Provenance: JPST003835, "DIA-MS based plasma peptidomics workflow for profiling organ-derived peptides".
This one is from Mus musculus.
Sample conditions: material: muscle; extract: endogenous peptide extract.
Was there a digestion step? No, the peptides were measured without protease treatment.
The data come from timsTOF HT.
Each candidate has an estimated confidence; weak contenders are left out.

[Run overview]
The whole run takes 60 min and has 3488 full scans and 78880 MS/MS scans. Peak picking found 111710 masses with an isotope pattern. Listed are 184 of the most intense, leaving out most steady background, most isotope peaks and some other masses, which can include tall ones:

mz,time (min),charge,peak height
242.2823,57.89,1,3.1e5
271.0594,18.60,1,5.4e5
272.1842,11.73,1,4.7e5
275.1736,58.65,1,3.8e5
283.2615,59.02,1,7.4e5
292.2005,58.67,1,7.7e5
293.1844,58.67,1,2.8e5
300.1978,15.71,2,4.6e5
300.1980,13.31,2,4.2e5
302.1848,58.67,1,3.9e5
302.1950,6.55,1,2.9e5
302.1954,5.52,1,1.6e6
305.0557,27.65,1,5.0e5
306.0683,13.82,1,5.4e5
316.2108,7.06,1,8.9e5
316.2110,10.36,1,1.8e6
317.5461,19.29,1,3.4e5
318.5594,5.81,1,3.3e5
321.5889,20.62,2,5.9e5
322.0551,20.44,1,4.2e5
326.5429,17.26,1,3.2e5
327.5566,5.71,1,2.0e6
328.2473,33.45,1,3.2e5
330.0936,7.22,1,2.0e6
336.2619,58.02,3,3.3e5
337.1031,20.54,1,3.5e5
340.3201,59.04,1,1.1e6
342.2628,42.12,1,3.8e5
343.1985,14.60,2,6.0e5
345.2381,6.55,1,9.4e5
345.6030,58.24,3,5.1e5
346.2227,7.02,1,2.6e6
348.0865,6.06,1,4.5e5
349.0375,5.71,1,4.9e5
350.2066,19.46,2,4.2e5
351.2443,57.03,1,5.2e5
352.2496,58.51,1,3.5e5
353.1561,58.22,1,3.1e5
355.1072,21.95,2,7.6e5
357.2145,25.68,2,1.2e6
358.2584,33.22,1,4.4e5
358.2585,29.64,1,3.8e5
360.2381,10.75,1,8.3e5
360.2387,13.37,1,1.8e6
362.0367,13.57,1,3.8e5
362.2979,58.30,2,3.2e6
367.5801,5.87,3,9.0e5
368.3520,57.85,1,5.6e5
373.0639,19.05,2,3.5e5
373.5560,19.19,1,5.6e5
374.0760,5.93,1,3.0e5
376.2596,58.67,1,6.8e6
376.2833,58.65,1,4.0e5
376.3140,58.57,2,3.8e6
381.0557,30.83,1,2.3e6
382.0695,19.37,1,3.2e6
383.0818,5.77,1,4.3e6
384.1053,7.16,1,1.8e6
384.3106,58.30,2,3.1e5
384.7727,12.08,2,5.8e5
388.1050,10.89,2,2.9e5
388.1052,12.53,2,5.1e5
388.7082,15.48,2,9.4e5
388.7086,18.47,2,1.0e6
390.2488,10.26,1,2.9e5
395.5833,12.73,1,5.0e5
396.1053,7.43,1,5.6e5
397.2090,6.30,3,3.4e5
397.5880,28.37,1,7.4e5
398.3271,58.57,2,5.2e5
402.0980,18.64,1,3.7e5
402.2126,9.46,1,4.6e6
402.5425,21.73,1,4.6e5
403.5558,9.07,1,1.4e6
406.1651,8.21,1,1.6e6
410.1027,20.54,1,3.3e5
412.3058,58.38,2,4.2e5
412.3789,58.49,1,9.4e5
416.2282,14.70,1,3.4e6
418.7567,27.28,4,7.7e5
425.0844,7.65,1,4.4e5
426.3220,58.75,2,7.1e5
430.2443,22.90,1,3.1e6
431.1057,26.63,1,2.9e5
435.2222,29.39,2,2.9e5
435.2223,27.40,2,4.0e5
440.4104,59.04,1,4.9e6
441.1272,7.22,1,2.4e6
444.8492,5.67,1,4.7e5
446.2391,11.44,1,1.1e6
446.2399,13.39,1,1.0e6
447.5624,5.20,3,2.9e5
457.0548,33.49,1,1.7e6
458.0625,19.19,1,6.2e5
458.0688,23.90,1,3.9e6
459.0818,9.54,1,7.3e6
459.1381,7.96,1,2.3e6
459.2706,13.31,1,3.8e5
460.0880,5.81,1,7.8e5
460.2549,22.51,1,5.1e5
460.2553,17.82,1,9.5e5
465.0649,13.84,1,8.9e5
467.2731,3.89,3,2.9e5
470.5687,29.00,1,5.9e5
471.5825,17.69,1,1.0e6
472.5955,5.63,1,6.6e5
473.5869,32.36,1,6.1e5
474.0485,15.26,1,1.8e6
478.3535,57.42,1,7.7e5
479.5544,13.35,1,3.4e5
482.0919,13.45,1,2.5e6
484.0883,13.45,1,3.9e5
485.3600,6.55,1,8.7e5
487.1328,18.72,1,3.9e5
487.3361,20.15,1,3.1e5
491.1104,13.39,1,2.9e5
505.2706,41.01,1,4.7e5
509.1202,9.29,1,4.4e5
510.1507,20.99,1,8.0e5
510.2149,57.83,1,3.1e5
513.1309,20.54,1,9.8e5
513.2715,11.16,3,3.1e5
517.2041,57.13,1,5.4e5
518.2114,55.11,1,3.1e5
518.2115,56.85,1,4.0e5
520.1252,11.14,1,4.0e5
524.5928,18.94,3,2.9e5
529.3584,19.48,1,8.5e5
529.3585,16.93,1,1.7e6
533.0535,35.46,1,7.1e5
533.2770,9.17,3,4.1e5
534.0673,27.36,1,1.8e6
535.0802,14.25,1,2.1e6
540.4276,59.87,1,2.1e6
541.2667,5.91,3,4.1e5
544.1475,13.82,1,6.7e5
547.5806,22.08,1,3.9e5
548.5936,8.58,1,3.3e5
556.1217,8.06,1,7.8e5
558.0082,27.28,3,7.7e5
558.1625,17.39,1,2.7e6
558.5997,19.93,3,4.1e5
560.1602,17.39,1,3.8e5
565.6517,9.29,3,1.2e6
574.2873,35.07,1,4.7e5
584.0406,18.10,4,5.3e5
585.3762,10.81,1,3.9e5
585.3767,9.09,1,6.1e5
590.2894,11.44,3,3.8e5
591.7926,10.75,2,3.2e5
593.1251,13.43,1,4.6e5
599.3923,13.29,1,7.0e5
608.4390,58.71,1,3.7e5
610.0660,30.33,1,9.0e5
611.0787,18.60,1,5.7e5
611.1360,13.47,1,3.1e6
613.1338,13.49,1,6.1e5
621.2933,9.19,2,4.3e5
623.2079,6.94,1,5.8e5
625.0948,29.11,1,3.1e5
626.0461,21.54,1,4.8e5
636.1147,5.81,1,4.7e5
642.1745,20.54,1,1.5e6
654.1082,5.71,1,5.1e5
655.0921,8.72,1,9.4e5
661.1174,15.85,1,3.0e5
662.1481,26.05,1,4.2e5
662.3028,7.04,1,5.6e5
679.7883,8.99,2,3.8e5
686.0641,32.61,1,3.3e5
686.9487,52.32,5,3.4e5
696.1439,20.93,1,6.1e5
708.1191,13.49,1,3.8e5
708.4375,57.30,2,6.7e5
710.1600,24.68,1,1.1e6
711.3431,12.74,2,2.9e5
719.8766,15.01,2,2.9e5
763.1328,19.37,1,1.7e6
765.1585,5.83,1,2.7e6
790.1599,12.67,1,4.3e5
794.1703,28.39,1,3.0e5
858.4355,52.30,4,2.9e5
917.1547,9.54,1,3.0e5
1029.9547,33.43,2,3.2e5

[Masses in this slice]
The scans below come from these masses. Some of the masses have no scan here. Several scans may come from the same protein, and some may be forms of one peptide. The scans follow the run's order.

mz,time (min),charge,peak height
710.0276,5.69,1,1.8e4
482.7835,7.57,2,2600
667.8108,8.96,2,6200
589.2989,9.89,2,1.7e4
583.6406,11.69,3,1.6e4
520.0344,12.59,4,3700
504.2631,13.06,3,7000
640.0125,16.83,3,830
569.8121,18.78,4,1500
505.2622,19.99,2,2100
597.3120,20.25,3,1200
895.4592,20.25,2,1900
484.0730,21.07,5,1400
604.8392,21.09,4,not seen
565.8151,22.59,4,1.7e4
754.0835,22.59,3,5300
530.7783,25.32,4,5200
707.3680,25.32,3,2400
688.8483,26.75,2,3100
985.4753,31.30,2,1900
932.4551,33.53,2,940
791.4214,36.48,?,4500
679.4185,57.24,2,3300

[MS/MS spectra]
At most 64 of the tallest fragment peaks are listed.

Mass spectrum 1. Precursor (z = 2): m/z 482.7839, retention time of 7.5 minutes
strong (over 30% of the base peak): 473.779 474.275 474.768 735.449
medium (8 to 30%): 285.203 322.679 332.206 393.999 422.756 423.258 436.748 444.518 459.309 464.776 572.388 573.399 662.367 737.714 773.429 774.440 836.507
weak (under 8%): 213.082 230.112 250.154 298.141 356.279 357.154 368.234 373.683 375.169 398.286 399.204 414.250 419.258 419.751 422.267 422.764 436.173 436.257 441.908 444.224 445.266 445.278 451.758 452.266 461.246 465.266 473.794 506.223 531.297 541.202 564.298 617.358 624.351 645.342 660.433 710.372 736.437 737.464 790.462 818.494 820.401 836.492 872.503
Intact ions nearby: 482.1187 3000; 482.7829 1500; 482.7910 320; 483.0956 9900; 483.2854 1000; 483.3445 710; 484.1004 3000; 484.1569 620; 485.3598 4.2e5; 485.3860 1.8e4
Peak assignments:
230.11,b2
285.20,int. RK
322.68,b5-H2O 2+
368.23,y6 2+
375.17,b3-H2O
398.29,int. IRK
436.26,b7-H2O 2+
436.75,b7-NH3 2+
445.27,b7 2+
459.31,y4
473.78,parent-H2O 2+
474.28,parent-NH3 2+
572.39,y5
645.34,b5-NH3
662.37,b5
735.45,y6
773.43,b6-NH3
790.46,b6
818.49,y7-H2O
836.49,y7
872.50,b7-NH3
Leading candidate: QTYIRKVG (99%)

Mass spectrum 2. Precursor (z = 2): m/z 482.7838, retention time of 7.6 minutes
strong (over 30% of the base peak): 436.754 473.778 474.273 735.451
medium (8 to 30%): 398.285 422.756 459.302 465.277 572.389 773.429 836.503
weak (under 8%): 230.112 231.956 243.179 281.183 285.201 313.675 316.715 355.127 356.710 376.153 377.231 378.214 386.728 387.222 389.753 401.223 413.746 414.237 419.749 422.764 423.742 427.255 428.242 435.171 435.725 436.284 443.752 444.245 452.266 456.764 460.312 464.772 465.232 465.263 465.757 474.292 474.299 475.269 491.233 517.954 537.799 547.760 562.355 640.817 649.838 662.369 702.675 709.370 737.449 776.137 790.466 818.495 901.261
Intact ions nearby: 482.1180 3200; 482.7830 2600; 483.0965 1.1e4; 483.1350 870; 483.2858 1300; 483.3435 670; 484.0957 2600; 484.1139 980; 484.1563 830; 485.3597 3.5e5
The same precursor as scan 1 and at about the same time. Recurring here: that scan's b2, b5, b6, y4, y5, y6 and y7.
Peak assignments:
230.11,b2
376.15,b3-NH3
386.73,b6-H2O 2+
387.22,b6-NH3 2+
398.29,int. IRK
436.75,b7-NH3 2+
459.30,y4
473.78,parent-H2O 2+
474.27,parent-NH3 2+
572.39,y5
662.37,b5
735.45,y6
773.43,b6-NH3
790.47,b6
818.50,y7-H2O
836.50,y7
Leading candidate: QTYIRKVG (99%)

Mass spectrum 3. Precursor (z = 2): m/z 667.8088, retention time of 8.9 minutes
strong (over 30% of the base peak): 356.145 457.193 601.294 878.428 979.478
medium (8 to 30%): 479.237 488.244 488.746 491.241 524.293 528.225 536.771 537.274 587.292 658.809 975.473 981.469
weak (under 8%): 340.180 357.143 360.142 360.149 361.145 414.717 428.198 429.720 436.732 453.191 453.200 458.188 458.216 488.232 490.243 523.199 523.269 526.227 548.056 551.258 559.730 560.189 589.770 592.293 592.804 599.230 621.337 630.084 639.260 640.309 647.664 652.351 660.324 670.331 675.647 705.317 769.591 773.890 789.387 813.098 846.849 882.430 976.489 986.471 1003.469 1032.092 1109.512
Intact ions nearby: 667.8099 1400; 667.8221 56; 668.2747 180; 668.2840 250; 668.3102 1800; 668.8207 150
Peak assignments:
356.15,b3
360.14,y3
453.20,b4
457.19,y4
479.24,b9-H2O 2+
488.24,b9 2+
488.75,b9 2+ isotope
490.24,y9 2+
528.23,y5
536.77,b10 2+
537.27,b10 2+ isotope
592.29,b11-H2O 2+
601.29,b11 2+
639.26,y6-H2O
658.81,parent-H2O 2+
789.39,b7-H2O
878.43,b8
882.43,y8
975.47,b9
979.48,y9
Leading candidate: PEEPPKEAPPED (99%)

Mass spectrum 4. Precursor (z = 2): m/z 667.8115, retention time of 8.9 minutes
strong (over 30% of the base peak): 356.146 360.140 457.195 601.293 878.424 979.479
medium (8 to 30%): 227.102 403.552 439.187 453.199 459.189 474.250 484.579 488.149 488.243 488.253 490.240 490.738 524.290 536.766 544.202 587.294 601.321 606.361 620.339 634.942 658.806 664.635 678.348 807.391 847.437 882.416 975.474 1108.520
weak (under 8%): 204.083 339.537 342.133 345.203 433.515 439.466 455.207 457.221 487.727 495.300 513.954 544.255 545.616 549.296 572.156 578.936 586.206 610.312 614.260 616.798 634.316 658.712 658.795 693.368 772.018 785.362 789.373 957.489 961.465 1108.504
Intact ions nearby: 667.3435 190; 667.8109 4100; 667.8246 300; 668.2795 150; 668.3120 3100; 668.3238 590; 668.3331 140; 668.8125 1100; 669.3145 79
The same precursor as scan 3 and at about the same time. The peaks in common include that scan's b9 2+, b10 2+, b11 2+, y3, y4, y8, y9 and y9 2+.
Peak assignments:
227.10,b2
342.13,y3-H2O
356.15,b3
360.14,y3
439.19,y4-H2O
453.20,b4
457.20,y4
488.24,b9 2+
490.24,y9 2+
490.74,y9 2+ isotope
536.77,b10 2+
601.29,b11 2+
620.34,int. PPKEAP
658.81,parent-H2O 2+
678.35,b6
785.36,y7
789.37,b7-H2O
807.39,b7
878.42,b8
882.42,y8
961.47,y9-H2O
975.47,b9
979.48,y9
1108.52,y10
Leading candidate: PEEPPKEAPPED (99%)

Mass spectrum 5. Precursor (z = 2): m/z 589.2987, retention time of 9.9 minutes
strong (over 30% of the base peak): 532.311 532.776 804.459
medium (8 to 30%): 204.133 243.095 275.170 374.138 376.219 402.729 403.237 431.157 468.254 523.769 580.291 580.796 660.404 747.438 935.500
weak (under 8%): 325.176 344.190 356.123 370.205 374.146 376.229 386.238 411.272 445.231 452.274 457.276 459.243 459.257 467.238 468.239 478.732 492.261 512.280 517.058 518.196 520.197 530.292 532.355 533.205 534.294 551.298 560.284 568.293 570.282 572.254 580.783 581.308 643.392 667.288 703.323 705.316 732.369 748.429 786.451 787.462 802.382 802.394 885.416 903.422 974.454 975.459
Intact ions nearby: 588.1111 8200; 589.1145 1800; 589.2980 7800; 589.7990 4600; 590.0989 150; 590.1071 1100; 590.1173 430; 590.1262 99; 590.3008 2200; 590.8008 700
Peak assignments:
204.13,y2
243.10,b2
275.17,y3
356.12,b3-H2O
374.14,b3
376.22,y4
386.24,int. KGVT
402.73,y9 2+
431.16,b4
457.28,y5-H2O
459.24,y10-H2O 2+
468.25,y10 2+
478.73,b10-H2O 2+
518.20,b5
523.77,y11-H2O 2+
532.31,y6
532.78,y11 2+
580.29,parent-H2O 2+
580.78,parent-NH3 2+
580.80,parent-H2O 2+ isotope
660.40,y7
747.44,y8
786.45,y9-H2O
802.38,b8
804.46,y9
885.42,b9-H2O
903.42,b9
935.50,y10
974.45,b10
Leading candidate: [Acetyl]-AEMGSKGVTAGK (99%)

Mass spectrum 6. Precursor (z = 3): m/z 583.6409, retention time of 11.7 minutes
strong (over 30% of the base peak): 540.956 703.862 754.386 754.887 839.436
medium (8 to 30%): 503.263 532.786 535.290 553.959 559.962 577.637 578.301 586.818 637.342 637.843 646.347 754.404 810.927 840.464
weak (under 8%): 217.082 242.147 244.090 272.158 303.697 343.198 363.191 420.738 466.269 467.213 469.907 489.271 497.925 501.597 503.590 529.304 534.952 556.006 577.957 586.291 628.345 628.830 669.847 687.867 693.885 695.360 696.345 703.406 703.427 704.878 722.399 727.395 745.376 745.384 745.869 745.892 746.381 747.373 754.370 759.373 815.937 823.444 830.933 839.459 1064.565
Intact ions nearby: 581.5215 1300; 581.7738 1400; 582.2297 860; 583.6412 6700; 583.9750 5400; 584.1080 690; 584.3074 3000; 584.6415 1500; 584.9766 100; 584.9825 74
Peak assignments:
217.08,y2-H2O
242.15,b3
272.16,int. GLT
343.20,b4
363.19,y3
420.74,y7 2+
489.27,y8 2+
503.26,y13 3+
532.79,y9 2+
540.96,y14 3+
559.96,y15 3+
577.64,parent-H2O 3+
577.96,parent-NH3 3+
586.29,b6
637.34,y11-H2O 2+
637.84,y11-NH3 2+
646.35,y11 2+
695.36,y12-NH3 2+
703.41,y6
703.86,y12 2+
745.38,y13-H2O 2+
745.87,y13-NH3 2+
754.37,b8-H2O
754.39,y13 2+
754.89,y13 2+ isotope
810.93,y14 2+
823.44,y7-NH3
830.93,y15-NH3 2+
839.44,y15 2+
840.46,y7
1064.57,y9
Leading candidate: AGLTDQVSHHARLKTD (99%)

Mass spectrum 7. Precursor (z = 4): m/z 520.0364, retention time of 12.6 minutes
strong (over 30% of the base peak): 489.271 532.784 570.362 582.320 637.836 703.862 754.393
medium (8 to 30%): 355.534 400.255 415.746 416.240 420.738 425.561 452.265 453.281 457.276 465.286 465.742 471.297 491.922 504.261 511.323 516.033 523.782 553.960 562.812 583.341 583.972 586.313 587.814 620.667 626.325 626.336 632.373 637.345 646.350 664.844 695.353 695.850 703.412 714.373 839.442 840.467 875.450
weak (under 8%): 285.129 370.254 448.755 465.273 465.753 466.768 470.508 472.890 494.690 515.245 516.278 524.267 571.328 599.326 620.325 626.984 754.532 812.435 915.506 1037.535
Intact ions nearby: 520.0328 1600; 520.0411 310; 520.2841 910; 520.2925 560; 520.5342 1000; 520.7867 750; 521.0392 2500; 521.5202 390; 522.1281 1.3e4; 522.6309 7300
Relative to scan 6, this peptide measures about 328.22 Da heavier. Shared peaks include that scan's y7, y7 2+, y8 2+, y9 2+, y11 2+, y12 2+, y13 2+ and y15 2+. Shifted by that mass: that scan's b3 to 570.36 (b6 here).
Peak assignments:
400.26,b4
420.74,y7 2+
457.28,b5
489.27,y8 2+
523.78,y9-H2O 2+
524.27,y9-NH3 2+
532.78,y9 2+
570.36,b6
582.32,y10 2+
626.34,y17 3+
632.37,y5
637.35,y11-H2O 2+
637.84,y11-NH3 2+
646.35,y11 2+
695.35,y12-NH3 2+
695.85,y12-NH3 2+ isotope
703.41,y6
703.86,y12 2+
714.37,b14-H2O 2+
754.39,y13 2+
839.44,y15 2+
840.47,y7
Leading candidate: SIKAGLTDQVSHHARLKTD (99%)

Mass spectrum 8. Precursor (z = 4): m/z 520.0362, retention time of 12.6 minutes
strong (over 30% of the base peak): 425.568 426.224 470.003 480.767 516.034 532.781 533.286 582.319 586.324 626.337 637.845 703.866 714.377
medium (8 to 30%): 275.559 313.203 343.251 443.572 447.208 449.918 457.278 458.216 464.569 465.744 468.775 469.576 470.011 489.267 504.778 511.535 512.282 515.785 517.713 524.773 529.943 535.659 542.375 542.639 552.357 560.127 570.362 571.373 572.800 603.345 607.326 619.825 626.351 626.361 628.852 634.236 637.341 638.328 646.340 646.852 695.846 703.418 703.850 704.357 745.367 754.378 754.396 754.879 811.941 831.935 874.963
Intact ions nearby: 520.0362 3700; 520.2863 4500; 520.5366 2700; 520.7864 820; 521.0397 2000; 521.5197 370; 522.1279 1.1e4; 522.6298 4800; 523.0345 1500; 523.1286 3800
The same precursor as scan 7 and at about the same time. Recurring here: that scan's y6, y8 2+, y9 2+, y10 2+, y11 2+, y12 2+, y13 2+ and y17 3+.
Peak assignments:
457.28,b5
469.58,y12 3+
470.00,y17 4+
489.27,y8 2+
515.79,parent-NH3 4+
532.78,y9 2+
533.29,y9 2+ isotope
552.36,b6-H2O
570.36,b6
582.32,y10 2+
626.34,y17 3+
637.34,y11-H2O 2+
637.85,y11-NH3 2+
646.34,y11 2+
703.42,y6
703.87,y12 2+
714.38,b14-H2O 2+
745.37,y13-H2O 2+
754.38,y13 2+
754.88,y13 2+ isotope
874.96,y16 2+
Leading candidate: SIKAGLTDQVSHHARLKTD (99%)

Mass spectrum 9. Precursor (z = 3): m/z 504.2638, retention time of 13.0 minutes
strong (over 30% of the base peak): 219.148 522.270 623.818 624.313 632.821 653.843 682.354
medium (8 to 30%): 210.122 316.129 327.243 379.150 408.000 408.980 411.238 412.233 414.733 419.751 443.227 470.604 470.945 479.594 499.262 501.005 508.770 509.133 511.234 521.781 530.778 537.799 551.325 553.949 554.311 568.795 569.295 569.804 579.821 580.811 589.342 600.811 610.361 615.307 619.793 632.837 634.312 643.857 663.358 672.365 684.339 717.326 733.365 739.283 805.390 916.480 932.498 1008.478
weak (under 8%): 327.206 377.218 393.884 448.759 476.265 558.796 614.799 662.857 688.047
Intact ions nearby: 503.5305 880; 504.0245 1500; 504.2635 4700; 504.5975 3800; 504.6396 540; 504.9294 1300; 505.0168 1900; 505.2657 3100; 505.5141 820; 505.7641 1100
Peak assignments:
219.15,a2
316.13,y2-H2O
443.23,int. QKAD
568.80,y9 2+
569.30,y9 2+ isotope
580.81,b10-NH3 2+
623.82,y10-H2O 2+
624.31,y10-NH3 2+
632.82,y10 2+
653.84,b11 2+
682.35,y11 2+
805.39,y6-NH3
1008.48,y8
Leading candidate: FVQKADKKTMEW (90%)

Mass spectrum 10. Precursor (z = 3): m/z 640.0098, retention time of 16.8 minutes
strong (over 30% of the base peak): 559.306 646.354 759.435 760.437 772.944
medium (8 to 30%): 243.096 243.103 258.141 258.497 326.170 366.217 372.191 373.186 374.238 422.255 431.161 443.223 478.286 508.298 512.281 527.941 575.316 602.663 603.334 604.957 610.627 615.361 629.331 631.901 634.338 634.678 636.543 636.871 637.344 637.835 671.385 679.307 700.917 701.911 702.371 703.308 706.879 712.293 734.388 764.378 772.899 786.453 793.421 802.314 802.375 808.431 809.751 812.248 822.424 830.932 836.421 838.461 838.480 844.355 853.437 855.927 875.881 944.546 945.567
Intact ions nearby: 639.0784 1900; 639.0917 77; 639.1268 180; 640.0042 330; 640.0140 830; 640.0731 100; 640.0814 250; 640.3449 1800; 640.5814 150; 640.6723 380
Relative to scan 5, the neutral mass is about 740.42 Da heavier. Shared peaks include scan 5's b2, b4 and b8. Moved by the same mass, divided by the ion's charge: scan 5's y2 to 944.55 (y9 here), y9 2+ to 772.94 (y16 2+ here), y10 2+ to 838.46 (y17 2+ here).
Peak assignments:
243.10,b2
258.14,y2-NH3
372.19,int. ASNV
374.24,y3
431.16,b4
508.30,y10 2+
559.31,y17 3+
575.32,y5
629.33,y6-NH3
634.34,parent-NH3 3+
634.68,parent-NH3 3+ isotope
636.87,y13 2+
646.35,y6
700.92,y14 2+
703.31,b7
759.44,y7
764.38,b16-NH3 2+
772.90,b16 2+
772.94,y16 2+
802.38,b8
822.42,b17 2+
838.46,y17 2+
944.55,y9
Leading candidate: [Acetyl]-AEMGSKGVTAGKIASNVQK (99%)

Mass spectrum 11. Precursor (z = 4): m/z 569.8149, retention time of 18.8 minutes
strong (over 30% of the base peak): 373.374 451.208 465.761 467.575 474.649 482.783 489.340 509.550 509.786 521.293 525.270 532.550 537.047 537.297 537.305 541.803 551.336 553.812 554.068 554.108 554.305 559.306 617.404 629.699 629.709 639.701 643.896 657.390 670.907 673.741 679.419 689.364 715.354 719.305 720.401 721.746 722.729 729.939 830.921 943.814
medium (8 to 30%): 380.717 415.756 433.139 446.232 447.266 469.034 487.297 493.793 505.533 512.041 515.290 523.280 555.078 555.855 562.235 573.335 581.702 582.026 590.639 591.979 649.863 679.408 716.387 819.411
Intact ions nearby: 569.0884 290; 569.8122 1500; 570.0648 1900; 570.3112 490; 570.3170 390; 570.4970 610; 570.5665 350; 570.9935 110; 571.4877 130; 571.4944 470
Peak assignments:
415.76,y7 2+
451.21,b9-H2O 2+
489.34,y4
551.34,y10 2+
553.81,parent-CH4SO 4+
554.07,parent-CH4SO 4+ isotope
617.40,y5
629.71,y19 3+
643.90,y12 2+
670.91,y13-NH3 2+
679.41,y13 2+
715.35,b15-NH3 2+
719.31,b7
729.94,y14 2+
Leading candidate: [Acetyl]-AEM[Oxidation]GSKGVTAGKIASNVQKKLT (90%)

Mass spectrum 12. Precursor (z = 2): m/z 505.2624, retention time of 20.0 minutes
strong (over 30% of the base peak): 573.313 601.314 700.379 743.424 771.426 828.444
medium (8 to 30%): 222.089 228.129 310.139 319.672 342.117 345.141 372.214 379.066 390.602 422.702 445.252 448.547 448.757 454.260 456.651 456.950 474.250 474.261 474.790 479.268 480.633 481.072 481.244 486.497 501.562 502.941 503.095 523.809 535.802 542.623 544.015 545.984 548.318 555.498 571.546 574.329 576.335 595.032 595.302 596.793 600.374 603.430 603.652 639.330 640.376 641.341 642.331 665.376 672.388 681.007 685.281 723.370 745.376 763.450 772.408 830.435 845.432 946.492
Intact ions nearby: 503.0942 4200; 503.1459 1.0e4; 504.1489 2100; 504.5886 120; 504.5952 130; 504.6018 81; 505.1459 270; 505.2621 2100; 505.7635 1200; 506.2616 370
Peak assignments:
310.14,y3
601.31,b5
672.39,a6
700.38,b6
743.42,a7
763.45,y7
771.43,b7
828.44,b8
Leading candidate: MDRVVVAGY (99%)

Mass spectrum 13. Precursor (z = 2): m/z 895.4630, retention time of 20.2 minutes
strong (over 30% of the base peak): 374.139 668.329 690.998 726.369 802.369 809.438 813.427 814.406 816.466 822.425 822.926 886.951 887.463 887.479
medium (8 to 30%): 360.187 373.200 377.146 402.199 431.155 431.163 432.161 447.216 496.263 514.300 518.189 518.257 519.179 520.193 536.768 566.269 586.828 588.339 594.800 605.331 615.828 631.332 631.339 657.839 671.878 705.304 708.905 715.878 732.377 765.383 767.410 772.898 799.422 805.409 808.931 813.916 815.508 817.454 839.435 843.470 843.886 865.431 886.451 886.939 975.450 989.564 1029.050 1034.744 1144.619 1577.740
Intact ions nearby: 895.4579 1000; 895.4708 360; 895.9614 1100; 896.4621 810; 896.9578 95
Compared with scan 10, the neutral mass is about 128.10 Da lighter. Recurring here: that scan's b4, b8, b16 2+ and b17 2+. Moved by the same mass, divided by the ion's charge: that scan's y5 to 447.22 (y4 here), y6 to 518.26 (y5 here), y7 to 631.34 (y6 here), y9 to 816.47 (y8 here), y16 2+ to 708.91 (y15 2+ here).
Peak assignments:
360.19,y3
374.14,b3
431.16,b4
447.22,y4
518.19,b5
518.26,y5
631.34,y6
671.88,y14-NH3 2+
708.91,y15 2+
715.88,b15 2+
772.90,b16 2+
799.42,y8-NH3
802.37,b8
813.43,b17-H2O 2+
813.92,b17-NH3 2+
816.47,y8
822.43,b17 2+
822.93,b17 2+ isotope
886.45,parent-H2O 2+
886.95,parent-NH3 2+
887.48,y9
1144.62,y12
Leading candidate: [Acetyl]-AEMGSKGVTAGKIASNVQ (99%)

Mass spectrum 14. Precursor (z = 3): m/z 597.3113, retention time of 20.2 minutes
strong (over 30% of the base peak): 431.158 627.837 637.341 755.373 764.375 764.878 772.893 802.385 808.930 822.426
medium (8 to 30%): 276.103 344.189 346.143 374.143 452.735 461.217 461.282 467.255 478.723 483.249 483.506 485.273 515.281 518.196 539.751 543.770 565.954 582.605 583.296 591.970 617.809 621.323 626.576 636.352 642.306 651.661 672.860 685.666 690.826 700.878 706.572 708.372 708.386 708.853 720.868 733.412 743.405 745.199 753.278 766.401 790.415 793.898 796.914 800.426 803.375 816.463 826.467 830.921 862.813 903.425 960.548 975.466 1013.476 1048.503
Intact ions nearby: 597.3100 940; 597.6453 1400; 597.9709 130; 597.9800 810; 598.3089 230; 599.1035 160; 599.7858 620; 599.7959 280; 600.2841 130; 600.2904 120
Same neutral mass as scan 13, at another charge and at about the same time. Recurring here: that scan's b3, b4, b5, b8, b16 2+, b17 2+ and y8.
Peak assignments:
276.10,int. MGS
346.14,a3
374.14,b3
431.16,b4
478.72,b10-H2O 2+
518.20,b5
627.84,b13-H2O 2+
764.38,b16-NH3 2+
764.88,b16-NH3 2+ isotope
772.89,b16 2+
802.39,b8
816.46,y8
822.43,b17 2+
903.43,b9
1013.48,b11-H2O
Leading candidate: [Acetyl]-AEMGSKGVTAGKIASNVQ (90%)

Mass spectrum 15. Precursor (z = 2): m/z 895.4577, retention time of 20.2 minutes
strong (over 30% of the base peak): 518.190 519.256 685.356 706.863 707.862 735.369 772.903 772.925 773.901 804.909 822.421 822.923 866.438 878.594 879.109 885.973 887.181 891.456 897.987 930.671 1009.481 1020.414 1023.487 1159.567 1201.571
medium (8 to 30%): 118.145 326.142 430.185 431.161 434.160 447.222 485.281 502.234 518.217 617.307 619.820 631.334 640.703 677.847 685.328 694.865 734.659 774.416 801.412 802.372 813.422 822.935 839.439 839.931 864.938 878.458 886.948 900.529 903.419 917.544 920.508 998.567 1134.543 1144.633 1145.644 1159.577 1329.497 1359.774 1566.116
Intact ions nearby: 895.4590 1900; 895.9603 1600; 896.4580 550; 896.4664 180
Same precursor as scan 13 and at about the same time. The peaks in common include scan 13's b4, b5, b8, b16 2+, b17 2+, y4, y6 and y12.
Peak assignments:
430.19,y4-NH3
431.16,b4
447.22,y4
518.19,b5
631.33,y6
706.86,b15-H2O 2+
772.90,b16 2+
774.42,y16 2+
802.37,b8
813.42,b17-H2O 2+
822.42,b17 2+
822.92,b17 2+ isotope
886.95,parent-NH3 2+
903.42,b9
1144.63,y12
1145.64,y12 isotope
1159.58,b12
1359.77,y14
Leading candidate: [Acetyl]-AEMGSKGVTAGKIASNVQ (99%)

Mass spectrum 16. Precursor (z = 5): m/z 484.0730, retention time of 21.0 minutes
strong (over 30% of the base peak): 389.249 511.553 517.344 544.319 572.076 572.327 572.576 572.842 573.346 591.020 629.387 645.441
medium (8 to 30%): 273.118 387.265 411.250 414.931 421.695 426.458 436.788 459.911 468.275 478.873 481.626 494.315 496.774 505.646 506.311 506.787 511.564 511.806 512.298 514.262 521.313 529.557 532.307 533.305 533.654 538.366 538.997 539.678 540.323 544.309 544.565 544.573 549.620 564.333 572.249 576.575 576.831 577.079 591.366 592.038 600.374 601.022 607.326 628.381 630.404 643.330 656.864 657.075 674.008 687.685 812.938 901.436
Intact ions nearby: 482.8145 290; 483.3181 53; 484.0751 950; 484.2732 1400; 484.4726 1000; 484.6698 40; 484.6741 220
Peak assignments:
273.12,int. ASN
389.25,y3
436.79,y7 2+
481.63,y13 3+
517.34,y4
539.00,y15 3+
564.33,y10-NH3 2+
572.84,y10 2+
573.35,y10 2+ isotope
591.02,y17 3+
629.39,y11 2+
645.44,y5
Leading candidate: [Acetyl]-AEMGSKGVTAGKIASNVQKKLTR (90%)

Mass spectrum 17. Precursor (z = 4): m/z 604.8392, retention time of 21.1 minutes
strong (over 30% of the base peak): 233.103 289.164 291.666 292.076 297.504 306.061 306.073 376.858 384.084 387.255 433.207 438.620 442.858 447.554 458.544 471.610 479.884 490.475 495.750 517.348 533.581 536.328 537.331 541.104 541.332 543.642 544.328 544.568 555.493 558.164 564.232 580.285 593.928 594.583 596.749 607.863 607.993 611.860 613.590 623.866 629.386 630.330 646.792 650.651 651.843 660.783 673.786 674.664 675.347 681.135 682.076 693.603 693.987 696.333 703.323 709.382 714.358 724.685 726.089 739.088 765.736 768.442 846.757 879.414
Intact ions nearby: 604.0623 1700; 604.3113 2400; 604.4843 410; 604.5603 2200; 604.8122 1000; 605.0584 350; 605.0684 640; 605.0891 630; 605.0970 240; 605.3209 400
Peak assignments:
387.26,y6 2+
517.35,y4
537.33,y9 2+
580.29,b12 2+
629.39,y11 2+
768.44,y22 3+
Leading candidate: [Acetyl]-AEMGSKGVTAGKIASNVQKKLTR (60%)

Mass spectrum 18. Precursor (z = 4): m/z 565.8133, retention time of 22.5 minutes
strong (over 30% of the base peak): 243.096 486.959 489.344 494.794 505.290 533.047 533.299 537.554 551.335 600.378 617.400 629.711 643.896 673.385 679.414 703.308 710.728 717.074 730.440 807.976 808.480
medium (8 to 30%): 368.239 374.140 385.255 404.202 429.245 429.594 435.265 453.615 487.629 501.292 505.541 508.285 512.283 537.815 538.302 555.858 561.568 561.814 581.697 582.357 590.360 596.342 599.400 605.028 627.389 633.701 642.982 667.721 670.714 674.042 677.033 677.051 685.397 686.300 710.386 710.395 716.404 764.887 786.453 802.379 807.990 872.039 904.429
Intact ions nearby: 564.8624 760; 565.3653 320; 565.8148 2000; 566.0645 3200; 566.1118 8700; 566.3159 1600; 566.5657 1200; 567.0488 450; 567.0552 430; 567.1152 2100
Against scan 11, the neutral mass is about 16.01 Da lighter. Shared peaks include that scan's y4, y5, y10 2+, y12 2+, y13 2+ and y19 3+. Moved by the same mass: that scan's b7 to 703.31.
Peak assignments:
243.10,b2
374.14,b3
385.26,int. QKK
429.59,y12 3+
486.96,y14 3+
489.34,y4
494.79,y9 2+
505.29,y20 4+
505.54,y20 4+ isotope
537.55,y21 4+
551.34,y10 2+
561.57,parent-NH3 4+
561.81,parent-NH3 4+ isotope
581.70,y17 3+
600.38,y5-NH3
617.40,y5
629.71,y19 3+
643.90,y12 2+
673.39,y20 3+
679.41,y13 2+
703.31,b7
716.40,y21 3+
802.38,b8
807.98,y16 2+
808.48,y16 2+ isotope
872.04,y17 2+
Leading candidate: [Acetyl]-AEMGSKGVTAGKIASNVQKKLT (99%)

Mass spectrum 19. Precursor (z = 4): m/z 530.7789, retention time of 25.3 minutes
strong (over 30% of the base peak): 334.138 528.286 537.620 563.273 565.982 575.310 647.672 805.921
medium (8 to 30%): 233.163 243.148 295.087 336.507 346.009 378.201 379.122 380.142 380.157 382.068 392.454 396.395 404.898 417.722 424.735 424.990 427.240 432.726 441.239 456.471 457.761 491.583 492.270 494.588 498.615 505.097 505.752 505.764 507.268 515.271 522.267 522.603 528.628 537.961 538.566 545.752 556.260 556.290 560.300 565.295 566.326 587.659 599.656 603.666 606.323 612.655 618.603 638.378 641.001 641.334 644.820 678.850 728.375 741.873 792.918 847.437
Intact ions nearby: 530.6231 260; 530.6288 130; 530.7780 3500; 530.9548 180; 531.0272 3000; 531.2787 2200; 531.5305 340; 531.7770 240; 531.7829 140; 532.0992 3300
Peak assignments:
243.15,b2
380.14,y3-NH3
432.73,b7-NH3 2+
441.24,b7 2+
505.76,b8 2+
537.62,b13 3+
563.27,b9 2+
575.31,b14 3+
606.32,y5-NH3
805.92,b13 2+
Leading candidate: KNKMEIHEDPKFLITNY (90%)

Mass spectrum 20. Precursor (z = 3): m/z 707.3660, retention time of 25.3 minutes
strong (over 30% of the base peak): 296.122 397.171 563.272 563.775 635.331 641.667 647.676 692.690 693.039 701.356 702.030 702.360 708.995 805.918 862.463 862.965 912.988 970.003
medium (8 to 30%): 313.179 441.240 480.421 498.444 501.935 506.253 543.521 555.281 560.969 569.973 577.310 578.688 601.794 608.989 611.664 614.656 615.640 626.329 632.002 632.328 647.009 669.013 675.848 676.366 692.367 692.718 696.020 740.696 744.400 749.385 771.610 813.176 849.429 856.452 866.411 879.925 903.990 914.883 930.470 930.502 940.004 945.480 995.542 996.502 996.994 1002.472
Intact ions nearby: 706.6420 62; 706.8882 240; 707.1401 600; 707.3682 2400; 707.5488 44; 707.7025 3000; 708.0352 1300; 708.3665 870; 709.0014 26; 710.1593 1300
The same neutral mass as scan 19, at another charge and at about the same time. Recurring here: scan 19's b7 2+, b9 2+ and b13 2+.
Peak assignments:
296.12,y2
397.17,y3
441.24,b7 2+
563.27,b9 2+
563.78,b9 2+ isotope
675.85,b11 2+
701.36,parent-H2O 3+
744.40,b6
749.39,b12 2+
805.92,b13 2+
862.46,b14 2+
866.41,y14-H2O 2+
903.99,b15-H2O 2+
912.99,b15 2+
930.47,y15-H2O 2+
970.00,b16 2+
995.54,y8
996.50,y16 2+
Leading candidate: KNKMEIHEDPKFLITNY (99%)

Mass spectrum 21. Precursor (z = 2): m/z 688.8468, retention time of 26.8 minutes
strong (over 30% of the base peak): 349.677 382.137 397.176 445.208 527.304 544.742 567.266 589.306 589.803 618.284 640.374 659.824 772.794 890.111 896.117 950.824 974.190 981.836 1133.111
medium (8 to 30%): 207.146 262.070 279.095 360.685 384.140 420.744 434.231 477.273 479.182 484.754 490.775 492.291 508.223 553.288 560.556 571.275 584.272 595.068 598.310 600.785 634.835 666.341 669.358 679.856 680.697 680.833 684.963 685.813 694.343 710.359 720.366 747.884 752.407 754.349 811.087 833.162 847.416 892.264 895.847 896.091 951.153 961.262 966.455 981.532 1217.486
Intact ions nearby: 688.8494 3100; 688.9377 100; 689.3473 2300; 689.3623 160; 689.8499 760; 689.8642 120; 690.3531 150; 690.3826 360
Peak assignments:
279.10,y2-NH3
382.14,b3
397.18,y3
479.18,b4
589.31,b10-H2O 2+
589.80,b10-NH3 2+
598.31,b10 2+
752.41,y6-H2O
754.35,b6
Leading candidate: HEDPKFLITNY (95%)

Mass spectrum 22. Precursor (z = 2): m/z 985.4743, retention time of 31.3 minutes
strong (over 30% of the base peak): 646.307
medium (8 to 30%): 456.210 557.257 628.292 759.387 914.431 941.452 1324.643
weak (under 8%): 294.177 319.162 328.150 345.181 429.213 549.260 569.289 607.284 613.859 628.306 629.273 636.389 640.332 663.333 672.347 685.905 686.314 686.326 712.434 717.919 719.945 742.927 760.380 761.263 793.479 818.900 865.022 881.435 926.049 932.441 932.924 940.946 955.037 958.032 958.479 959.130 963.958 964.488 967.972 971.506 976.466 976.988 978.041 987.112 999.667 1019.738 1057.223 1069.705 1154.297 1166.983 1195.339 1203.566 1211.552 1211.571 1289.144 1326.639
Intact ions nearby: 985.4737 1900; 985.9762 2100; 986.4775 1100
Peak assignments:
319.16,y3
328.15,int. PTE
456.21,int. PTEQ
549.26,y5
557.26,int. PTEQT
628.29,y6-H2O
629.27,y6-NH3
646.31,y6
686.31,int. PVTEMQ
759.39,y7
914.43,b8
941.45,y9-H2O
976.47,parent-H2O 2+
1211.55,b11
1324.64,b12
Leading candidate: IPVTEMQDPEALPTEQTA (90%)

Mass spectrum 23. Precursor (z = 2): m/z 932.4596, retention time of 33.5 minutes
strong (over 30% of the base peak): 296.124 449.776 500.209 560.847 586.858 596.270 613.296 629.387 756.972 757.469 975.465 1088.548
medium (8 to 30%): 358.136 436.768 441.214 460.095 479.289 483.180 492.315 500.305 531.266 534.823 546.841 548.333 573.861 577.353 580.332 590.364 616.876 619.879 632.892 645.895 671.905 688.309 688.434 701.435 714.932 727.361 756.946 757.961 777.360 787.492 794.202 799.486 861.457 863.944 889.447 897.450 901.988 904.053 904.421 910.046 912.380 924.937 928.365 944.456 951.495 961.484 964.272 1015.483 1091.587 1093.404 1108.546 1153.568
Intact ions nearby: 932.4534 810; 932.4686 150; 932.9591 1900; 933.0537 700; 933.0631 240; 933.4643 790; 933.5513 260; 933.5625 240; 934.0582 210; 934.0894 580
Peak assignments:
296.12,y2
483.18,b5-NH3
500.21,b5
596.27,b6-NH3
613.30,b6
889.45,b8
904.42,y8
975.47,y9
1088.55,y10
Leading candidate: AADNQIYIAGHPAFVNY (80%); or AADNQIYIAGHAPFVNY (10%)
These differ by one swap of neighbours.

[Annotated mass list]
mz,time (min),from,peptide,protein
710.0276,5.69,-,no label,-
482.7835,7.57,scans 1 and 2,QTYIRKVG,Mybpc2
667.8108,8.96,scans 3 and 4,PEEPPKEAPPED,Mybpc2
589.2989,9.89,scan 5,[Acetyl]-AEMGSKGVTAGK,Bin1
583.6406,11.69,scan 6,AGLTDQVSHHARLKTD,Atl2
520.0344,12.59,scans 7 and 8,SIKAGLTDQVSHHARLKTD,Atl2
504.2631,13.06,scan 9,FVQKADKKTMEW,Mybpc2
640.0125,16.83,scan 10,[Acetyl]-AEMGSKGVTAGKIASNVQK,Bin1
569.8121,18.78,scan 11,[Acetyl]-AEM[Oxidation]GSKGVTAGKIASNVQKKLT,Bin1
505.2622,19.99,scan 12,MDRVVVAGY,Mybpc2
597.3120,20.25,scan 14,[Acetyl]-AEMGSKGVTAGKIASNVQ,Bin1
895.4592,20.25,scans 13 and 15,[Acetyl]-AEMGSKGVTAGKIASNVQ,Bin1
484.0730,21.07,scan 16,[Acetyl]-AEMGSKGVTAGKIASNVQKKLTR,Bin1
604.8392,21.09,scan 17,[Acetyl]-AEMGSKGVTAGKIASNVQKKLTR (uncertain),"Bin1, if the peptide is right"
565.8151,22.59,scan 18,[Acetyl]-AEMGSKGVTAGKIASNVQKKLT,Bin1
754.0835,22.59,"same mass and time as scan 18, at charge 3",[Acetyl]-AEMGSKGVTAGKIASNVQKKLT,Bin1
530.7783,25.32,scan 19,KNKMEIHEDPKFLITNY,Mybpc2
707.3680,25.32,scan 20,KNKMEIHEDPKFLITNY,Mybpc2
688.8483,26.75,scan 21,HEDPKFLITNY,Mybpc2
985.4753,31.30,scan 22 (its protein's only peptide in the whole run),IPVTEMQDPEALPTEQTA,Slc4a1 (rests on one peptide)
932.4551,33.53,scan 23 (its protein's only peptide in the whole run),AADNQIYIAGHPAFVNY (uncertain),"Hnrnpl, if the peptide is right (rests on one peptide)"
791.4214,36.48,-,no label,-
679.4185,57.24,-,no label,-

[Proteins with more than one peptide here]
- Scans 1, 2, 3, 4, 9, 12, 19, 20 and 21: 6 peptides of Myosin-binding protein C, fast-type (Mybpc2, Q5XKE0). These scans cover residues 27-38, 843-850, 963-974, 1050-1058 and 1078-1094 of its 1136 residues.
- Scans 5, 10, 11, 13, 14, 15, 16 and 18: 5 peptides of Myc box-dependent-interacting protein 1 (Bin1, O08539). These scans cover residues 2-24 of its 588 residues. Scan 17 may belong here too.
- Scans 6, 7 and 8: 2 peptides of Atlastin-2 (Atl2, Q6PA06). These scans cover residues 565-583 of its 583 residues.